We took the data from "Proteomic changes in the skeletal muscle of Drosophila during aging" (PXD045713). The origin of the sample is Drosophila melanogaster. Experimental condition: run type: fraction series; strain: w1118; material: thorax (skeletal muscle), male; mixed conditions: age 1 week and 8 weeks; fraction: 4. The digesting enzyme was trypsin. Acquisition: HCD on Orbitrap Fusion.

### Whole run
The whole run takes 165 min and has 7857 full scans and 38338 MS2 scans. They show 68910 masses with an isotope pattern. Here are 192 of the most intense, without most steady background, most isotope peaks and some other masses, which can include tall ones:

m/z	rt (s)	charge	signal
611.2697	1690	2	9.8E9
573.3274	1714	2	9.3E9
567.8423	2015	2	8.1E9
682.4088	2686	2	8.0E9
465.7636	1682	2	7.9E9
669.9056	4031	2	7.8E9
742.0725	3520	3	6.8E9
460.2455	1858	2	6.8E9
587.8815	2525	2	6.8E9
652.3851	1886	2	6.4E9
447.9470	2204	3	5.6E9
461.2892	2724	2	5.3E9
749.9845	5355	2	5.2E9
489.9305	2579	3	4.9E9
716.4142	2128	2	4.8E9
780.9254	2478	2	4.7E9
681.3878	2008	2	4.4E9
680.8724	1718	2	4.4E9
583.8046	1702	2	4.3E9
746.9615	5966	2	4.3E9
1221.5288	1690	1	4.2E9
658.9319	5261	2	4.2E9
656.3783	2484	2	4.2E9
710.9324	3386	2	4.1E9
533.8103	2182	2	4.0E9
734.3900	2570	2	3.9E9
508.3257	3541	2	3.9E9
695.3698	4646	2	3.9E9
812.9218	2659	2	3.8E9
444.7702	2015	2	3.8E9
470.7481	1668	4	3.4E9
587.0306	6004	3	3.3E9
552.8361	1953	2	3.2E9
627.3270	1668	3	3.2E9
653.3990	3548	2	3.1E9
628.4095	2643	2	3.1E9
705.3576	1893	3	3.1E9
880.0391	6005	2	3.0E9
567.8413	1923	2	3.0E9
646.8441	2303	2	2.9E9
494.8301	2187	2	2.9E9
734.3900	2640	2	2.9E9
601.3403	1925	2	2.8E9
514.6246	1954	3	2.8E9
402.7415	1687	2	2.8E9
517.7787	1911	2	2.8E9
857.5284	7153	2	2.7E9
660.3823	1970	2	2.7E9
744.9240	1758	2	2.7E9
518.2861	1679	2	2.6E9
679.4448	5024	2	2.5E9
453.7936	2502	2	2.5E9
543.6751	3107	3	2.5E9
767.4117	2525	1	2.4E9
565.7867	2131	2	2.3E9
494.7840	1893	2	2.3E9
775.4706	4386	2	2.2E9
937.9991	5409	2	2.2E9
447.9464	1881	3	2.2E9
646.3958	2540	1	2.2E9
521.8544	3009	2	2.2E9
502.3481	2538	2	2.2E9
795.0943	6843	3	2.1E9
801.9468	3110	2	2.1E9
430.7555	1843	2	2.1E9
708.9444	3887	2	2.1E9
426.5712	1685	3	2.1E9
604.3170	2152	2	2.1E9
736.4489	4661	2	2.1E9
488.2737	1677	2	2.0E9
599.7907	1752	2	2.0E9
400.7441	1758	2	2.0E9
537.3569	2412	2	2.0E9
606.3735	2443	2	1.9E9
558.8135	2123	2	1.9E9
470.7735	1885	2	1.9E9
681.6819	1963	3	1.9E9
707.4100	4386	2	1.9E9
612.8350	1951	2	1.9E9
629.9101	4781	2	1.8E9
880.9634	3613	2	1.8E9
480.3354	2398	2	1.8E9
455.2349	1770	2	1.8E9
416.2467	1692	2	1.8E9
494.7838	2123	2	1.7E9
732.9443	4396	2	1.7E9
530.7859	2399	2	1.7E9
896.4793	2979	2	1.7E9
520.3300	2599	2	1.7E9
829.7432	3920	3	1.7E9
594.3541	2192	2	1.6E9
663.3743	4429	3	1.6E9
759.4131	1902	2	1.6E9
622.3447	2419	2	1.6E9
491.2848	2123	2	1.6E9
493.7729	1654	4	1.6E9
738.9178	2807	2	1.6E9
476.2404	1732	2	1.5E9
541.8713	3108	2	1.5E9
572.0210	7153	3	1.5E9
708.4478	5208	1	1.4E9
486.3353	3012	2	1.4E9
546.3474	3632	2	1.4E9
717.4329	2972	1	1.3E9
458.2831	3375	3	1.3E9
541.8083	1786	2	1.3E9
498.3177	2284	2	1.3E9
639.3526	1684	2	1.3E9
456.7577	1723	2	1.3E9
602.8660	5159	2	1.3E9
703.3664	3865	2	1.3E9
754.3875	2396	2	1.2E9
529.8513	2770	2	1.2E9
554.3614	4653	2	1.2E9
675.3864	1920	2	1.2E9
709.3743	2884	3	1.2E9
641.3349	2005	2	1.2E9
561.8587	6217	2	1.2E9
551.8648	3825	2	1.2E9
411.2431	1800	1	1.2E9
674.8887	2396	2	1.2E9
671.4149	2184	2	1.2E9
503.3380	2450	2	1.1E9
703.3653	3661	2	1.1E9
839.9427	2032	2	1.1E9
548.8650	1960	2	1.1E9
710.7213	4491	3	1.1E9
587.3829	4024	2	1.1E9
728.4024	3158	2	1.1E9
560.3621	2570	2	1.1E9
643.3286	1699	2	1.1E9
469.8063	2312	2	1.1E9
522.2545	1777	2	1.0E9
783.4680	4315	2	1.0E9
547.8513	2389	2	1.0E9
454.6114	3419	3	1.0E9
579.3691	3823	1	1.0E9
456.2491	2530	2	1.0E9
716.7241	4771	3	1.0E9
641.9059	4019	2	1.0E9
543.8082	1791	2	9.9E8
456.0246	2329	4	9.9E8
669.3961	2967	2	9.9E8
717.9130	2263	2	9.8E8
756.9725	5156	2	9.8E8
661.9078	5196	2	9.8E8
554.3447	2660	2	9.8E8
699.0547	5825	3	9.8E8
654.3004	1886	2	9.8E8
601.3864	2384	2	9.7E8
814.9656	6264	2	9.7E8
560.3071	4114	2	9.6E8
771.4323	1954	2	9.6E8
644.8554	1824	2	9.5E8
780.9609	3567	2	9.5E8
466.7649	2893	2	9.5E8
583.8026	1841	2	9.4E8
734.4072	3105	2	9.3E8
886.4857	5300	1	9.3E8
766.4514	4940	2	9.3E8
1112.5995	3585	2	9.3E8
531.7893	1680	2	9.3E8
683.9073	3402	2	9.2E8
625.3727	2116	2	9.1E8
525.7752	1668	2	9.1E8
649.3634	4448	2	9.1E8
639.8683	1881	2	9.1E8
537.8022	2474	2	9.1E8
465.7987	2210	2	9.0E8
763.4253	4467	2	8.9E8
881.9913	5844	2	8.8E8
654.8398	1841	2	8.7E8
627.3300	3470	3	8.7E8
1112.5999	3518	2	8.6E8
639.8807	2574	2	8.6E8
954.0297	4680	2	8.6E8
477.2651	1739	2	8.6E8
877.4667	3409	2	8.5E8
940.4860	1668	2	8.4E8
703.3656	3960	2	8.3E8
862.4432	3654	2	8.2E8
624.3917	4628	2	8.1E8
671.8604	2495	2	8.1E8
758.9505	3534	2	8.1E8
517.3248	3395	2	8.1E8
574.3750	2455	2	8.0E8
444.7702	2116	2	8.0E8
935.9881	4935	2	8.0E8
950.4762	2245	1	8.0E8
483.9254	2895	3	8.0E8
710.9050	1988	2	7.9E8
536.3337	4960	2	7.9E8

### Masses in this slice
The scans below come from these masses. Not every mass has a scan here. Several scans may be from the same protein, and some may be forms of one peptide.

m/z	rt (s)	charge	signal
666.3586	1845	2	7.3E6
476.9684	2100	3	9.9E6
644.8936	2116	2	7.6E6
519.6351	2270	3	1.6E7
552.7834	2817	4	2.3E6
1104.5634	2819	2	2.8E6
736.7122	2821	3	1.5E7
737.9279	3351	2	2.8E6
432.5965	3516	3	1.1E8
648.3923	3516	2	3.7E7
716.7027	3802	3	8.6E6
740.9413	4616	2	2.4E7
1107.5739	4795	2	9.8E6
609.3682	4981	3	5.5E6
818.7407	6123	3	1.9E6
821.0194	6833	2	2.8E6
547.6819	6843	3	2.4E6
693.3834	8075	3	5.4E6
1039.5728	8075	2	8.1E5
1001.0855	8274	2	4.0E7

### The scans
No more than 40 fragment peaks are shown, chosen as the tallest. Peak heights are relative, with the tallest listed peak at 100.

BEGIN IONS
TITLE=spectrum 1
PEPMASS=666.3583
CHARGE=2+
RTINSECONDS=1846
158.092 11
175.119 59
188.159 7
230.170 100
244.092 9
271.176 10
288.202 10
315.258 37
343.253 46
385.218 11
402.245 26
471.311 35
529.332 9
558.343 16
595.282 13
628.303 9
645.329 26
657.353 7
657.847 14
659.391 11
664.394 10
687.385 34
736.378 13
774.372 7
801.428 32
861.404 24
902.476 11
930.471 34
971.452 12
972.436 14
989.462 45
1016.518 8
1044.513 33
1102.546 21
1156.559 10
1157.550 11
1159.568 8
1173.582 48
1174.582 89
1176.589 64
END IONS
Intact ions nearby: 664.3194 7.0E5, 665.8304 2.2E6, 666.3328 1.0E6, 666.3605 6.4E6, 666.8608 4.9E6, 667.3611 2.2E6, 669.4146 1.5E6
Fragment ions: 175.119 [y(1)] | 288.202 [y(2)] | 402.245 [y(3)] | 645.329 [y(5)] | 774.372 [y(6)] | 861.404 [y(7)] | 989.462 [y(8)] | 343.253 [b(1)] | 471.311 [b(2)] | 558.343 [b(3)] | 687.385 [b(4)] | 801.428 [b(5)] | 930.471 [b(6)] | 1044.513 [b(7)] | 158.092 [y(1)-NH3] | 271.176 [y(2)-NH3] | 385.218 [y(3)-NH3] | 628.303 [y(5)-NH3] | 971.452 [y(8)-H2O] | 972.436 [y(8)-NH3] | 315.258 [a(1)] | 659.391 [a(4)] | 902.476 [a(6)] | 1016.518 [a(7)] | 657.353 [p-H2O^2] | 657.847 [p-NH3^2] | 244.092 [int(EN)] | 230.170 [cleaved tag]
Suggested sequence: [+229.1629]-IQSENENLR
Chance of being right: 99%

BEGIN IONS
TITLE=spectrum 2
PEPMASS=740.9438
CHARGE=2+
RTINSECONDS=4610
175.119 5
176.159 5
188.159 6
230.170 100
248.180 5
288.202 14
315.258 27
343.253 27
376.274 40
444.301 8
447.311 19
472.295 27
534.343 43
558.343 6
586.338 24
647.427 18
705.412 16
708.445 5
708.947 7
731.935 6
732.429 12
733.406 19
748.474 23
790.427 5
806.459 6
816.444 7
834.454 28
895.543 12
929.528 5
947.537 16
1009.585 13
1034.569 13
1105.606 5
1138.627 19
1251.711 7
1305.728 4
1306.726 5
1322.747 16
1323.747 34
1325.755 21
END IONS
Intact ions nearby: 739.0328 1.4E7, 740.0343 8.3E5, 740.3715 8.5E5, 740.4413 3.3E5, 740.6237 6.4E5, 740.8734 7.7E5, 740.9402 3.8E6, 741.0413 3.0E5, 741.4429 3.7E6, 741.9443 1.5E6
Fragment ions: 376.274 [y(1)] | 447.311 [y(2)] | 534.343 [y(3)] | 647.427 [y(4)] | 748.474 [y(5)] | 895.543 [y(6)] | 1009.585 [y(7)] | 1138.627 [y(8)] | 343.253 [b(1)] | 472.295 [b(2)] | 586.338 [b(3)] | 733.406 [b(4)] | 834.454 [b(5)] | 947.537 [b(6)] | 1034.569 [b(7)] | 1105.606 [b(8)] | 816.444 [b(5)-H2O] | 929.528 [b(6)-H2O] | 315.258 [a(1)] | 444.301 [a(2)] | 558.343 [a(3)] | 705.412 [a(4)] | 806.459 [a(5)] | 731.935 [p-H2O^2] | 732.429 [p-NH3^2] | 230.170 [cleaved tag]
Suggested sequence: [+229.1629]-IENFTISAK[+229.1629]
Chance of being right: 99%

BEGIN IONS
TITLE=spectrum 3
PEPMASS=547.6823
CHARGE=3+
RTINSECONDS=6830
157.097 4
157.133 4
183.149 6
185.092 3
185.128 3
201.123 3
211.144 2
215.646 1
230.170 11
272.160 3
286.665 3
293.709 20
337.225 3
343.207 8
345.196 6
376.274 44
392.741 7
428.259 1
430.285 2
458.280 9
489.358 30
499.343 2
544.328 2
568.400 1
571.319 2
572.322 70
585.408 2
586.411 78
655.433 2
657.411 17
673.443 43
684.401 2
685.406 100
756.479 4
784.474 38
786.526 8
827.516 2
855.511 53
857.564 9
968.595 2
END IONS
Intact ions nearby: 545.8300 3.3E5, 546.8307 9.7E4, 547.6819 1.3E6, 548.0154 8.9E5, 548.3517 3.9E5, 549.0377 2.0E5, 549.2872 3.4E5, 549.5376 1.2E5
Fragment ions: 376.274 [y(1)] | 489.358 [y(2)] | 586.411 [y(3)] | 293.709 [y(3)^2] | 673.443 [y(4)] | 337.225 [y(4)^2] | 786.526 [y(5)] | 857.564 [y(6)] | 345.196 [b(1)] | 458.280 [b(2)] | 572.322 [b(3)] | 685.406 [b(4)] | 784.474 [b(5)] | 855.511 [b(6)] | 968.595 [b(7)] | 568.400 [y(3)-H2O] | 655.433 [y(4)-H2O] | 430.285 [a(2)] | 544.328 [a(3)] | 657.411 [a(4)] | 756.479 [a(5)] | 827.516 [a(6)] | 157.097 [int(SP-CO)] | 157.133 [int(AI-CO)] | 183.149 [int(PL-CO)] | 185.092 [int(SP)] | 185.128 [int(AI)] | 201.123 [int(IS)] | 211.144 [int(PL)] | 272.160 [int(AIS)] | 230.170 [cleaved tag]
Suggested sequence: [+229.1629]-DINLVAISPLK[+229.1629]
Chance of being right: 99%

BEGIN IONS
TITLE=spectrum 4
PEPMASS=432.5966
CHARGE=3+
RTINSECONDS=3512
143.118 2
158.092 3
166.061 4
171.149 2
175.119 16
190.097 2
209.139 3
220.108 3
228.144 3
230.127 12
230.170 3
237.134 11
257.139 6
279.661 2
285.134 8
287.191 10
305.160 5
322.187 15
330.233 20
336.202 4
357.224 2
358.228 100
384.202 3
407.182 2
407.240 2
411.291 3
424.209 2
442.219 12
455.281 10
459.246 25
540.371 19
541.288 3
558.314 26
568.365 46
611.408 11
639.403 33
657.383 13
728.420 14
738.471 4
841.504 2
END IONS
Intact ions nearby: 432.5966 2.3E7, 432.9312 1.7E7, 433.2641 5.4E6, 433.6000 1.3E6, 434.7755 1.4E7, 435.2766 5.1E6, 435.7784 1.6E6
Fragment ions: 175.119 [y(1)] | 322.187 [y(2)] | 459.246 [y(3)] | 230.127 [y(3)^2] | 558.314 [y(4)] | 279.661 [y(4)^2] | 657.383 [y(5)] | 728.420 [y(6)] | 841.504 [y(7)] | 287.191 [b(1)] | 358.228 [b(2)] | 455.281 [b(3)] | 568.365 [b(4)] | 639.403 [b(5)] | 738.471 [b(6)] | 158.092 [y(1)-NH3] | 305.160 [y(2)-NH3] | 442.219 [y(3)-NH3] | 541.288 [y(4)-NH3] | 330.233 [a(2)] | 540.371 [a(4)] | 611.408 [a(5)] | 209.139 [int(VH-CO)] | 237.134 [int(VH)] | 257.139 [int(HF-CO)] | 285.134 [int(HF)] | 336.202 [int(VVH)] | 384.202 [int(VHF)] | 407.240 [int(AVVH)] | 230.170 [cleaved tag]
Suggested sequence: [+229.1629]-GAPLAVVHFR
Chance of being right: 99%

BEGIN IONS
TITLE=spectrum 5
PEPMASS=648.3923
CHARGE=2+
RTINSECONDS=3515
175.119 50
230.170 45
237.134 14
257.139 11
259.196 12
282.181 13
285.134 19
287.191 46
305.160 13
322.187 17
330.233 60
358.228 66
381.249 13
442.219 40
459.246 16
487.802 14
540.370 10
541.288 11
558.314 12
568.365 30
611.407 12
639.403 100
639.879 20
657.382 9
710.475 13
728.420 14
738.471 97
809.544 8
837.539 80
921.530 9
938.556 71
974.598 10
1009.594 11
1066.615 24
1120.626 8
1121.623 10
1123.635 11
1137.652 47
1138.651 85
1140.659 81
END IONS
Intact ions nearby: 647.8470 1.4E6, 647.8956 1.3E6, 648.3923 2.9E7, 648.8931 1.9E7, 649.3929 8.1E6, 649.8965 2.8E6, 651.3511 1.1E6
Same neutral mass as scan 4, in a different charge state and at about the same time. Shared peaks include scan 4's b(5), b(6), y(1), y(2), y(3), y(4), y(5) and y(6).
Fragment ions: 175.119 [y(1)] | 322.187 [y(2)] | 459.246 [y(3)] | 558.314 [y(4)] | 657.382 [y(5)] | 728.420 [y(6)] | 938.556 [y(8)] | 1009.594 [y(9)] | 287.191 [b(1)] | 358.228 [b(2)] | 568.365 [b(4)] | 639.403 [b(5)] | 738.471 [b(6)] | 837.539 [b(7)] | 974.598 [b(8)] | 487.802 [b(8)^2] | 305.160 [y(2)-NH3] | 442.219 [y(3)-NH3] | 541.288 [y(4)-NH3] | 921.530 [y(8)-NH3] | 259.196 [a(1)] | 330.233 [a(2)] | 540.370 [a(4)] | 611.407 [a(5)] | 710.475 [a(6)] | 809.544 [a(7)] | 639.879 [p-NH3^2] | 237.134 [int(VH)] | 257.139 [int(HF-CO)] | 282.181 [int(APL)] | 285.134 [int(HF)] | 381.249 [int(PLAV)] | 230.170 [cleaved tag]
Suggested sequence: [+229.1629]-GAPLAVVHFR
Chance of being right: 99%

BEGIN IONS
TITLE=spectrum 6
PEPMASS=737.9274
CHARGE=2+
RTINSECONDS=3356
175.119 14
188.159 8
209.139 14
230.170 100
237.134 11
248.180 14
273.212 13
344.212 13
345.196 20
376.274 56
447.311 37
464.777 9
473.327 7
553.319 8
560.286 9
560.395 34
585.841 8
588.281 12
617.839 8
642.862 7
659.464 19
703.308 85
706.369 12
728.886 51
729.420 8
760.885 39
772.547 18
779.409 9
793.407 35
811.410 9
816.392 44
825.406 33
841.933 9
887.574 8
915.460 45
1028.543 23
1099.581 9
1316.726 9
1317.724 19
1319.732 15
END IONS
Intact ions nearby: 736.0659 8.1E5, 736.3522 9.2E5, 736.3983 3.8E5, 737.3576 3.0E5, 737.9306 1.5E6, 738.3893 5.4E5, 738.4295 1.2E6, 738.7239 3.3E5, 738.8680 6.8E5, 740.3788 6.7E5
Fragment ions: 376.274 [y(1)] | 447.311 [y(2)] | 560.395 [y(3)] | 659.464 [y(4)] | 772.547 [y(5)] | 887.574 [y(6)] | 345.196 [b(1)] | 588.281 [b(3)] | 703.308 [b(4)] | 816.392 [b(5)] | 915.460 [b(6)] | 1028.543 [b(7)] | 1099.581 [b(8)] | 560.286 [a(3)] | 729.420 [p-NH3^2] | 230.170 [cleaved tag]
Suggested sequence: [+229.1629]-DNEDIVIAK[+229.1629]
Chance of being right: 99%

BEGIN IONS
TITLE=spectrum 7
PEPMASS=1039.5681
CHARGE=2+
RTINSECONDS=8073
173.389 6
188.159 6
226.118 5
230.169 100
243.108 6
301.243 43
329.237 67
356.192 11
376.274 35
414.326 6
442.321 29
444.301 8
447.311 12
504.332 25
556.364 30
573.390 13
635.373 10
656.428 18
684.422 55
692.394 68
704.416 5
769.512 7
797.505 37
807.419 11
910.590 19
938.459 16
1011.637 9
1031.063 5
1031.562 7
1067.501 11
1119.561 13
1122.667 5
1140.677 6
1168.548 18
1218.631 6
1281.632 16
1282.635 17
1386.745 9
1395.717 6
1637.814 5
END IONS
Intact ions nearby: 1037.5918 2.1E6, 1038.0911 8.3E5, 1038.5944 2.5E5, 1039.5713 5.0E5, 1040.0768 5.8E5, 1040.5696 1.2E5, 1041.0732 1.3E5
Fragment ions: 376.274 [y(1)] | 447.311 [y(2)] | 504.332 [y(3)] | 635.373 [y(4)] | 692.394 [y(5)] | 807.419 [y(6)] | 938.459 [y(7)] | 1067.501 [y(8)] | 1168.548 [y(9)] | 1281.632 [y(10)] | 329.237 [b(1)] | 442.321 [b(2)] | 556.364 [b(3)] | 684.422 [b(4)] | 797.505 [b(5)] | 910.590 [b(6)] | 1011.637 [b(7)] | 1140.677 [b(8)] | 1386.745 [b(10)] | 1122.667 [b(8)-H2O] | 301.243 [a(1)] | 414.326 [a(2)] | 656.428 [a(4)] | 769.512 [a(5)] | 1031.063 [p-NH3^2] | 243.108 [int(NQ)] | 356.192 [int(INQ)] | 230.169 [cleaved tag] | 1031.562 [p-NH3^2 M+1] | 1282.635 [y(10) M+1]
Suggested sequence: [+229.1629]-VINQILTEMDGMGAK[+229.1629]
Chance of being right: 99%

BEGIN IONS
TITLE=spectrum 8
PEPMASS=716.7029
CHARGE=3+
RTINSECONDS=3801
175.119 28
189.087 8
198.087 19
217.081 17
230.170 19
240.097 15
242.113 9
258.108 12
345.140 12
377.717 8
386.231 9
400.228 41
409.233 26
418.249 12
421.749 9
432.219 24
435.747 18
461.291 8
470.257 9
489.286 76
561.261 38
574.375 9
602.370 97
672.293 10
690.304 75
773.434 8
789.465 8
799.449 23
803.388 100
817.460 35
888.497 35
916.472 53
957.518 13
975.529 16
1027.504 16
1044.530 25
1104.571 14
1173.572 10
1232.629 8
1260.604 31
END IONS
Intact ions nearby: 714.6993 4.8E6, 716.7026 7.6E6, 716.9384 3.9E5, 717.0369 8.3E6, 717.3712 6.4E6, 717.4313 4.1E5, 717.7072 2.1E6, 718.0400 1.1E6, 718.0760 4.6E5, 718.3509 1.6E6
Fragment ions: 175.119 [y(1)] | 432.219 [y(3)] | 561.261 [y(4)] | 690.304 [y(5)] | 803.388 [y(6)] | 916.472 [y(7)] | 1044.530 [y(8)] | 1173.572 [y(9)] | 1260.604 [y(10)] | 418.249 [b(2)] | 489.286 [b(3)] | 602.370 [b(4)] | 817.460 [b(6)] | 888.497 [b(7)] | 975.529 [b(8)] | 1104.571 [b(9)] | 1232.629 [b(10)] | 672.293 [y(5)-H2O] | 1027.504 [y(8)-NH3] | 799.449 [b(6)-H2O] | 957.518 [b(8)-H2O] | 461.291 [a(3)] | 574.375 [a(4)] | 789.465 [a(6)] | 189.087 [int(SE-CO)] | 217.081 [int(SE)] | 240.097 [int(EQ-H2O)] | 258.108 [int(EQ)] | 345.140 [int(SEQ)] | 230.170 [cleaved tag]
Suggested sequence: [+229.1629]-TSALNTASEQLIEEQER
Chance of being right: 99%

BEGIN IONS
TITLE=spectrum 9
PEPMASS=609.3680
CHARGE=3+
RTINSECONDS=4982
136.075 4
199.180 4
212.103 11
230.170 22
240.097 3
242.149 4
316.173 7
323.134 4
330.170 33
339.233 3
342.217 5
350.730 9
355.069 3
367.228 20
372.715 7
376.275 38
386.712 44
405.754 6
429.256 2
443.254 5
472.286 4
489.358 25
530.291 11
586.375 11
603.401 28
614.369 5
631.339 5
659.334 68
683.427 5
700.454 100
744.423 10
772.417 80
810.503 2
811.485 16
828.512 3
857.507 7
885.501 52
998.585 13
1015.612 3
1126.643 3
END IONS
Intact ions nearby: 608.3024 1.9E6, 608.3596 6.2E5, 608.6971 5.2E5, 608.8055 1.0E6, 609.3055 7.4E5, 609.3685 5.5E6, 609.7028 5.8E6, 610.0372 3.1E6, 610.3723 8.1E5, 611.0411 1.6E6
Fragment ions: 376.275 [y(1)] | 489.358 [y(2)] | 603.401 [y(3)] | 700.454 [y(4)] | 350.730 [y(4)^2] | 828.512 [y(5)] | 367.228 [b(1)] | 530.291 [b(2)] | 659.334 [b(3)] | 330.170 [b(3)^2] | 772.417 [b(4)] | 386.712 [b(4)^2] | 885.501 [b(5)] | 443.254 [b(5)^2] | 998.585 [b(6)] | 1126.643 [b(7)] | 586.375 [y(3)-NH3] | 683.427 [y(4)-NH3] | 342.217 [y(4)-NH3^2] | 811.485 [y(5)-NH3] | 339.233 [a(1)] | 631.339 [a(3)] | 744.423 [a(4)] | 857.507 [a(5)] | 212.103 [int(PN)] | 242.149 [int(LQ)] | 136.075 [Imm-Y] | 230.170 [cleaved tag]
Suggested sequence: [+229.1629]-HYELLLQPNLK[+229.1629]
Chance of being right: 99%

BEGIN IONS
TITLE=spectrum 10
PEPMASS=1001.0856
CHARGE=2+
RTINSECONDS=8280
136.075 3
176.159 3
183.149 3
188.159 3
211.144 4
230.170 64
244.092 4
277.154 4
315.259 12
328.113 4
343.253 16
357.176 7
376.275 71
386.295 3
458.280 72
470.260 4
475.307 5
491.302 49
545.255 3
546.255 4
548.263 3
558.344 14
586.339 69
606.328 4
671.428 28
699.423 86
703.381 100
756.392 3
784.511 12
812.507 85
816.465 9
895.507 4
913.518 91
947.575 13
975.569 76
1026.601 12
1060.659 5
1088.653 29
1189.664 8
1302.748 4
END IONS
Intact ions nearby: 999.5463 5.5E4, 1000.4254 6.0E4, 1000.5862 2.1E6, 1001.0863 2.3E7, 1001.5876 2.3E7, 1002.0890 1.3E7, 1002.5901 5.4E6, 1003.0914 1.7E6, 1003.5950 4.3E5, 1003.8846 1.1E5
Fragment ions: 376.275 [y(1)] | 491.302 [y(2)] | 606.328 [y(3)] | 703.381 [y(4)] | 816.465 [y(5)] | 913.518 [y(6)] | 1026.601 [y(7)] | 1189.664 [y(8)] | 1302.748 [y(9)] | 343.253 [b(1)] | 458.280 [b(2)] | 586.339 [b(3)] | 699.423 [b(4)] | 812.507 [b(5)] | 975.569 [b(6)] | 1088.653 [b(7)] | 895.507 [y(6)-H2O] | 315.259 [a(1)] | 558.344 [a(3)] | 671.428 [a(4)] | 784.511 [a(5)] | 947.575 [a(6)] | 1060.659 [a(7)] | 183.149 [int(IP-CO)] | 211.144 [int(IP)] | 244.092 [int(DQ)] | 277.154 [int(IY)] | 328.113 [int(PDD)] | 357.176 [int(DQL)] | 470.260 [int(DQLI)] | 136.075 [Imm-Y] | 230.170 [cleaved tag]
Suggested sequence: [+229.1629]-LDQLIYIPLPDDK[+229.1629]
Chance of being right: 99%

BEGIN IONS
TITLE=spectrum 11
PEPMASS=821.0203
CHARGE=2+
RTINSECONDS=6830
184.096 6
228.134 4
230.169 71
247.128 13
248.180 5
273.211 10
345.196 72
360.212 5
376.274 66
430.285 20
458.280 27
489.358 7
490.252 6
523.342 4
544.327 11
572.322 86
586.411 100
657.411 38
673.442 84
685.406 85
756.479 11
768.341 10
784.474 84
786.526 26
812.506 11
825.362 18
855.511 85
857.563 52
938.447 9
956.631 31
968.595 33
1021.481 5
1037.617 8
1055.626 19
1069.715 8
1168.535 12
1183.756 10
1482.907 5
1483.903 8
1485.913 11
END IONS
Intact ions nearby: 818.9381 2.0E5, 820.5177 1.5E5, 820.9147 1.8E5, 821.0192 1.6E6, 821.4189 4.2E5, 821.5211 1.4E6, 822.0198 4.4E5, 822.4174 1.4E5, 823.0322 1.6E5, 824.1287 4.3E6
The same neutral mass as scan 3, at another charge and at about the same time. Shared peaks include that scan's b(6), b(7), y(1), y(2), y(3), y(4), y(5) and y(6).
Fragment ions: 376.274 [y(1)] | 489.358 [y(2)] | 586.411 [y(3)] | 673.442 [y(4)] | 786.526 [y(5)] | 857.563 [y(6)] | 956.631 [y(7)] | 1069.715 [y(8)] | 1183.756 [y(9)] | 345.196 [b(1)] | 458.280 [b(2)] | 572.322 [b(3)] | 685.406 [b(4)] | 784.474 [b(5)] | 855.511 [b(6)] | 968.595 [b(7)] | 1055.626 [b(8)] | 1037.617 [b(8)-H2O] | 430.285 [a(2)] | 544.327 [a(3)] | 657.411 [a(4)] | 756.479 [a(5)] | 812.506 [p-NH3^2] | 228.134 [int(IN)] | 230.169 [cleaved tag]
Suggested sequence: [+229.1629]-DINLVAISPLK[+229.1629]
Chance of being right: 99%

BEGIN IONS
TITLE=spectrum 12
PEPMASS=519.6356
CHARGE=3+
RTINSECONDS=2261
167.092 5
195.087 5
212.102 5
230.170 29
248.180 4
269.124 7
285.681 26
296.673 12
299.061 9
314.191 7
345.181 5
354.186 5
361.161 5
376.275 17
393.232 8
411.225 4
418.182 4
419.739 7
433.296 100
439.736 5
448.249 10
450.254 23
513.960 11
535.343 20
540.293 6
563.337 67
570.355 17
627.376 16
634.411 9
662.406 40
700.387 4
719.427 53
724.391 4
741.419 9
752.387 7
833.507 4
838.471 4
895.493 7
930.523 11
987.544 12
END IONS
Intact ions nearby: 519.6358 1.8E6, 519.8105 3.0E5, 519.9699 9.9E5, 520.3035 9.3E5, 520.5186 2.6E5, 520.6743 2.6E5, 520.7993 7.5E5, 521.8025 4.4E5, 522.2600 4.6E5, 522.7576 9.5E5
Fragment ions: 376.275 [y(1)] | 433.296 [y(2)] | 570.355 [y(3)] | 285.681 [y(3)^2] | 627.376 [y(4)] | 314.191 [y(4)^2] | 741.419 [y(5)] | 838.471 [y(6)] | 419.739 [y(6)^2] | 895.493 [y(7)] | 448.249 [y(7)^2] | 393.232 [b(1)] | 450.254 [b(2)] | 563.337 [b(3)] | 662.406 [b(4)] | 719.427 [b(5)] | 930.523 [b(7)] | 987.544 [b(8)] | 724.391 [y(5)-NH3] | 411.225 [y(6)-NH3^2] | 439.736 [y(7)-NH3^2] | 535.343 [a(3)] | 634.411 [a(4)] | 513.960 [p-NH3^3] | 167.092 [int(GH-CO)] | 195.087 [int(GH)] | 212.102 [int(PN)] | 269.124 [int(GPN)] | 230.170 [cleaved tag]
Suggested sequence: [+229.1629]-YGLVGPNGHGK[+229.1629]
Chance of being right: 99%

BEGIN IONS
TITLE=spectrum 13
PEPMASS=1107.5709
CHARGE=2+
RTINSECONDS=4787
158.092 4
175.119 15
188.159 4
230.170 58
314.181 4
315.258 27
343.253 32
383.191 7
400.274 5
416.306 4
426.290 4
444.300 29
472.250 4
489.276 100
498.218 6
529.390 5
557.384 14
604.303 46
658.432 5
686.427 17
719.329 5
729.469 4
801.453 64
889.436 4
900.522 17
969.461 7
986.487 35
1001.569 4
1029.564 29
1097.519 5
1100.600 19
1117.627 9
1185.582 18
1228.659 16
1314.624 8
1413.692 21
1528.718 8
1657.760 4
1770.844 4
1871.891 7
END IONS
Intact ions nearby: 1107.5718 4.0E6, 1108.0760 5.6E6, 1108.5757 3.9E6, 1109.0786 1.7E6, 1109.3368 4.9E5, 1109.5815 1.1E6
Fragment ions: 175.119 [y(1)] | 489.276 [y(5)] | 604.303 [y(6)] | 719.329 [y(7)] | 889.436 [y(9)] | 986.487 [y(10)] | 1185.582 [y(12)] | 1314.624 [y(13)] | 1413.692 [y(14)] | 1528.718 [y(15)] | 1657.760 [y(16)] | 1770.844 [y(17)] | 1871.891 [y(18)] | 343.253 [b(1)] | 444.300 [b(2)] | 557.384 [b(3)] | 686.427 [b(4)] | 801.453 [b(5)] | 900.522 [b(6)] | 1029.564 [b(7)] | 1100.600 [b(8)] | 1228.659 [b(9)] | 158.092 [y(1)-NH3] | 314.181 [y(3)-NH3] | 472.250 [y(5)-NH3] | 969.461 [y(10)-NH3] | 1097.519 [y(11)-NH3] | 426.290 [b(2)-H2O] | 315.258 [a(1)] | 416.306 [a(2)] | 529.390 [a(3)] | 658.432 [a(4)] | 1001.569 [a(7)] | 383.191 [int(PGID)] | 498.218 [int(PGIDD)] | 230.170 [cleaved tag]
Suggested sequence: [+229.1629]-ITLEDVEAQPGIDDGTGVR
Chance of being right: 99%

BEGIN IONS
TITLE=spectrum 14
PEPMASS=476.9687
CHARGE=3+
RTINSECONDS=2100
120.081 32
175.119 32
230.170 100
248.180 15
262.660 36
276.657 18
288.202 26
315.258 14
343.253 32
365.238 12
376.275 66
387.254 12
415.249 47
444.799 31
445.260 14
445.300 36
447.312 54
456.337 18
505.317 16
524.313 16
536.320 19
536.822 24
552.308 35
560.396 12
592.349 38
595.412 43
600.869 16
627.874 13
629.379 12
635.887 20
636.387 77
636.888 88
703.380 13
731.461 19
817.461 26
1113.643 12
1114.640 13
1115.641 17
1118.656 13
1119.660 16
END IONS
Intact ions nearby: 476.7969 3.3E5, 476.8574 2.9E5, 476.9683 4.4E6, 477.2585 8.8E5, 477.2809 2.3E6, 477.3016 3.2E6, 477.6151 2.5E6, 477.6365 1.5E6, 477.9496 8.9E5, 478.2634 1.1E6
Fragment ions: 376.275 [y(1)] | 505.317 [y(2)] | 592.349 [y(3)] | 817.461 [y(5)] | 343.253 [b(1)] | 456.337 [b(2)] | 703.380 [y(4)-NH3] | 595.412 [b(3)-NH3] | 315.258 [a(1)] | 230.170 [cleaved tag]
Suggested sequence: [+229.1629]-ILRPQSEK[+229.1629]
Chance of being right: 99%

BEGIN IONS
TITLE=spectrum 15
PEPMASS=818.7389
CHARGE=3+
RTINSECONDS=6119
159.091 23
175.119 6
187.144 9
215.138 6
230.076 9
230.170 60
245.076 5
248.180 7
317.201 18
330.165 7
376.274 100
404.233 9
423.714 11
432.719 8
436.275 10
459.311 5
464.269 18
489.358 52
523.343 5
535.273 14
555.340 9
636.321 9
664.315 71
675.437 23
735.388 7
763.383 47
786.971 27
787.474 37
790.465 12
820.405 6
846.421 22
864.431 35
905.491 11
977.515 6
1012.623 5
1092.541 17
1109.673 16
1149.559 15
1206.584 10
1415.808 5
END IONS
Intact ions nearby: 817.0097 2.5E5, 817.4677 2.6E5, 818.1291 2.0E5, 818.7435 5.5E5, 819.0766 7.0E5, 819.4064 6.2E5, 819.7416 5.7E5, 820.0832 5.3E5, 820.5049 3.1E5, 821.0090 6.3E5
Fragment ions: 376.274 [y(1)] | 489.358 [y(2)] | 675.437 [y(3)] | 790.465 [y(4)] | 905.491 [y(5)] | 1149.559 [y(7)] | 846.421 [y(12)^2] | 317.201 [b(1)] | 404.233 [b(2)] | 535.273 [b(3)] | 664.315 [b(4)] | 763.383 [b(5)] | 864.431 [b(6)] | 977.515 [b(7)] | 1092.541 [b(8)] | 1206.584 [b(9)] | 636.321 [a(4)] | 735.388 [a(5)] | 187.144 [int(TL-CO)] | 215.138 [int(TL)] | 230.076 [int(DN)] | 245.076 [int(DE)] | 330.165 [int(EVT)] | 159.091 [Imm-W] | 230.170 [cleaved tag]
Suggested sequence: [+229.1629]-SSMEVTLDNVDEDDWIK[+229.1629]
Chance of being right: 99%

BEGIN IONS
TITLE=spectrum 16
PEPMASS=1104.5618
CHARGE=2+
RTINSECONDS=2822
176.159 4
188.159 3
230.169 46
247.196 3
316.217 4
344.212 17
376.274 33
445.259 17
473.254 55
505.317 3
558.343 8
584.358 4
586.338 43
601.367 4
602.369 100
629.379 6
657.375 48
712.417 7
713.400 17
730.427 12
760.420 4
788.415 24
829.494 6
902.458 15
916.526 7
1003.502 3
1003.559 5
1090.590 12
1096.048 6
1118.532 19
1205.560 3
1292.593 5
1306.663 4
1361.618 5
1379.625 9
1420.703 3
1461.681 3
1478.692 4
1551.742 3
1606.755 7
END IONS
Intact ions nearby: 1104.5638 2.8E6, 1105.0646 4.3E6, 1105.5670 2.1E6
Fragment ions: 376.274 [y(1)] | 505.317 [y(2)] | 602.369 [y(3)] | 730.427 [y(4)] | 829.494 [y(5)] | 916.526 [y(6)] | 1003.559 [y(7)] | 1090.590 [y(8)] | 1306.663 [y(10)] | 1420.703 [y(11)] | 1551.742 [y(12)] | 344.212 [b(1)] | 473.254 [b(2)] | 586.338 [b(3)] | 657.375 [b(4)] | 788.415 [b(5)] | 902.458 [b(6)] | 1003.502 [b(7)] | 1118.532 [b(8)] | 1205.560 [b(9)] | 1292.593 [b(10)] | 1379.625 [b(11)] | 1478.692 [b(12)] | 1606.755 [b(13)] | 584.358 [y(3)-H2O] | 712.417 [y(4)-H2O] | 713.400 [y(4)-NH3] | 1361.618 [b(11)-H2O] | 316.217 [a(1)] | 445.259 [a(2)] | 558.343 [a(3)] | 629.379 [a(4)] | 760.420 [a(5)] | 1096.048 [p-NH3^2] | 230.169 [cleaved tag]
Suggested sequence: [+229.1629]-NELAMNTDSSSVQPEK[+229.1629]
Chance of being right: 99%

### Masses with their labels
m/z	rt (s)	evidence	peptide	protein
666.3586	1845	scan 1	[+229.1629]-IQSENENLR	Cog3
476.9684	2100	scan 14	[+229.1629]-ILRPQSEK[+229.1629]	Cdc5
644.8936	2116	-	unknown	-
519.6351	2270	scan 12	[+229.1629]-YGLVGPNGHGK[+229.1629]	ATP-binding cassette sub-family F member 1 (Q9VYW4)
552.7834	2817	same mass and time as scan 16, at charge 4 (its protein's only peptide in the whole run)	[+229.1629]-NELAMNTDSSSVQPEK[+229.1629]	RE23632p (Q8IGV3) (rests on one peptide)
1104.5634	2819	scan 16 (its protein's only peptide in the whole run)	[+229.1629]-NELAMNTDSSSVQPEK[+229.1629]	RE23632p (Q8IGV3) (rests on one peptide)
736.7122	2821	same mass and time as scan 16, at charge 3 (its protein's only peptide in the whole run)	[+229.1629]-NELAMNTDSSSVQPEK[+229.1629]	RE23632p (Q8IGV3) (rests on one peptide)
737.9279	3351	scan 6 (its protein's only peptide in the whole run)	[+229.1629]-DNEDIVIAK[+229.1629]	Pdi (rests on one peptide)
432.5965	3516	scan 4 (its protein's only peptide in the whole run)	[+229.1629]-GAPLAVVHFR	RpL8 (rests on one peptide)
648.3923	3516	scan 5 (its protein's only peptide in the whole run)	[+229.1629]-GAPLAVVHFR	RpL8 (rests on one peptide)
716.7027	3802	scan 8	[+229.1629]-TSALNTASEQLIEEQER	Cog3
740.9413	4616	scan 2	[+229.1629]-IENFTISAK[+229.1629]	ATP-binding cassette sub-family F member 1 (Q9VYW4)
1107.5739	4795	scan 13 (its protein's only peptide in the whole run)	[+229.1629]-ITLEDVEAQPGIDDGTGVR	CG9080 protein (A4V9Y7) (rests on one peptide)
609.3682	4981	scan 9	[+229.1629]-HYELLLQPNLK[+229.1629]	Psa-RC
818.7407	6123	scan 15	[+229.1629]-SSMEVTLDNVDEDDWIK[+229.1629]	Psa-RC
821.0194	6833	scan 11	[+229.1629]-DINLVAISPLK[+229.1629]	FI04003p (B9EQR0)
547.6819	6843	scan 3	[+229.1629]-DINLVAISPLK[+229.1629]	FI04003p (B9EQR0)
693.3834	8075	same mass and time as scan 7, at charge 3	[+229.1629]-VINQILTEMDGMGAK[+229.1629]	TER94
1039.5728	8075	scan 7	[+229.1629]-VINQILTEMDGMGAK[+229.1629]	TER94
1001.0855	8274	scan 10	[+229.1629]-LDQLIYIPLPDDK[+229.1629]	TER94

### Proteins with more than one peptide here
- Scans 1 and 8: 2 peptides of Conserved oligomeric Golgi complex subunit 3 (Cog3, Q961G1). These scans cover residues 7-15 and 156-172 of its 905 residues.
- Scans 2 and 12: 2 peptides of ATP-binding cassette sub-family F member 1 (Dmel\CG1703, Q9VYW4). These scans cover residues 354-362 and 380-390 of its 901 residues.
- Scans 7 and 10: 2 peptides of Transitional endoplasmic reticulum ATPase TER94 (TER94, Q7KN62). These scans cover residues 597-611 and 636-648 of its 801 residues.
- Scans 9 and 15: 2 peptides of Puromycin-sensitive aminopeptidase (Psa-RC, E8NH92). These scans cover residues 227-237 and 727-743 of its 1075 residues.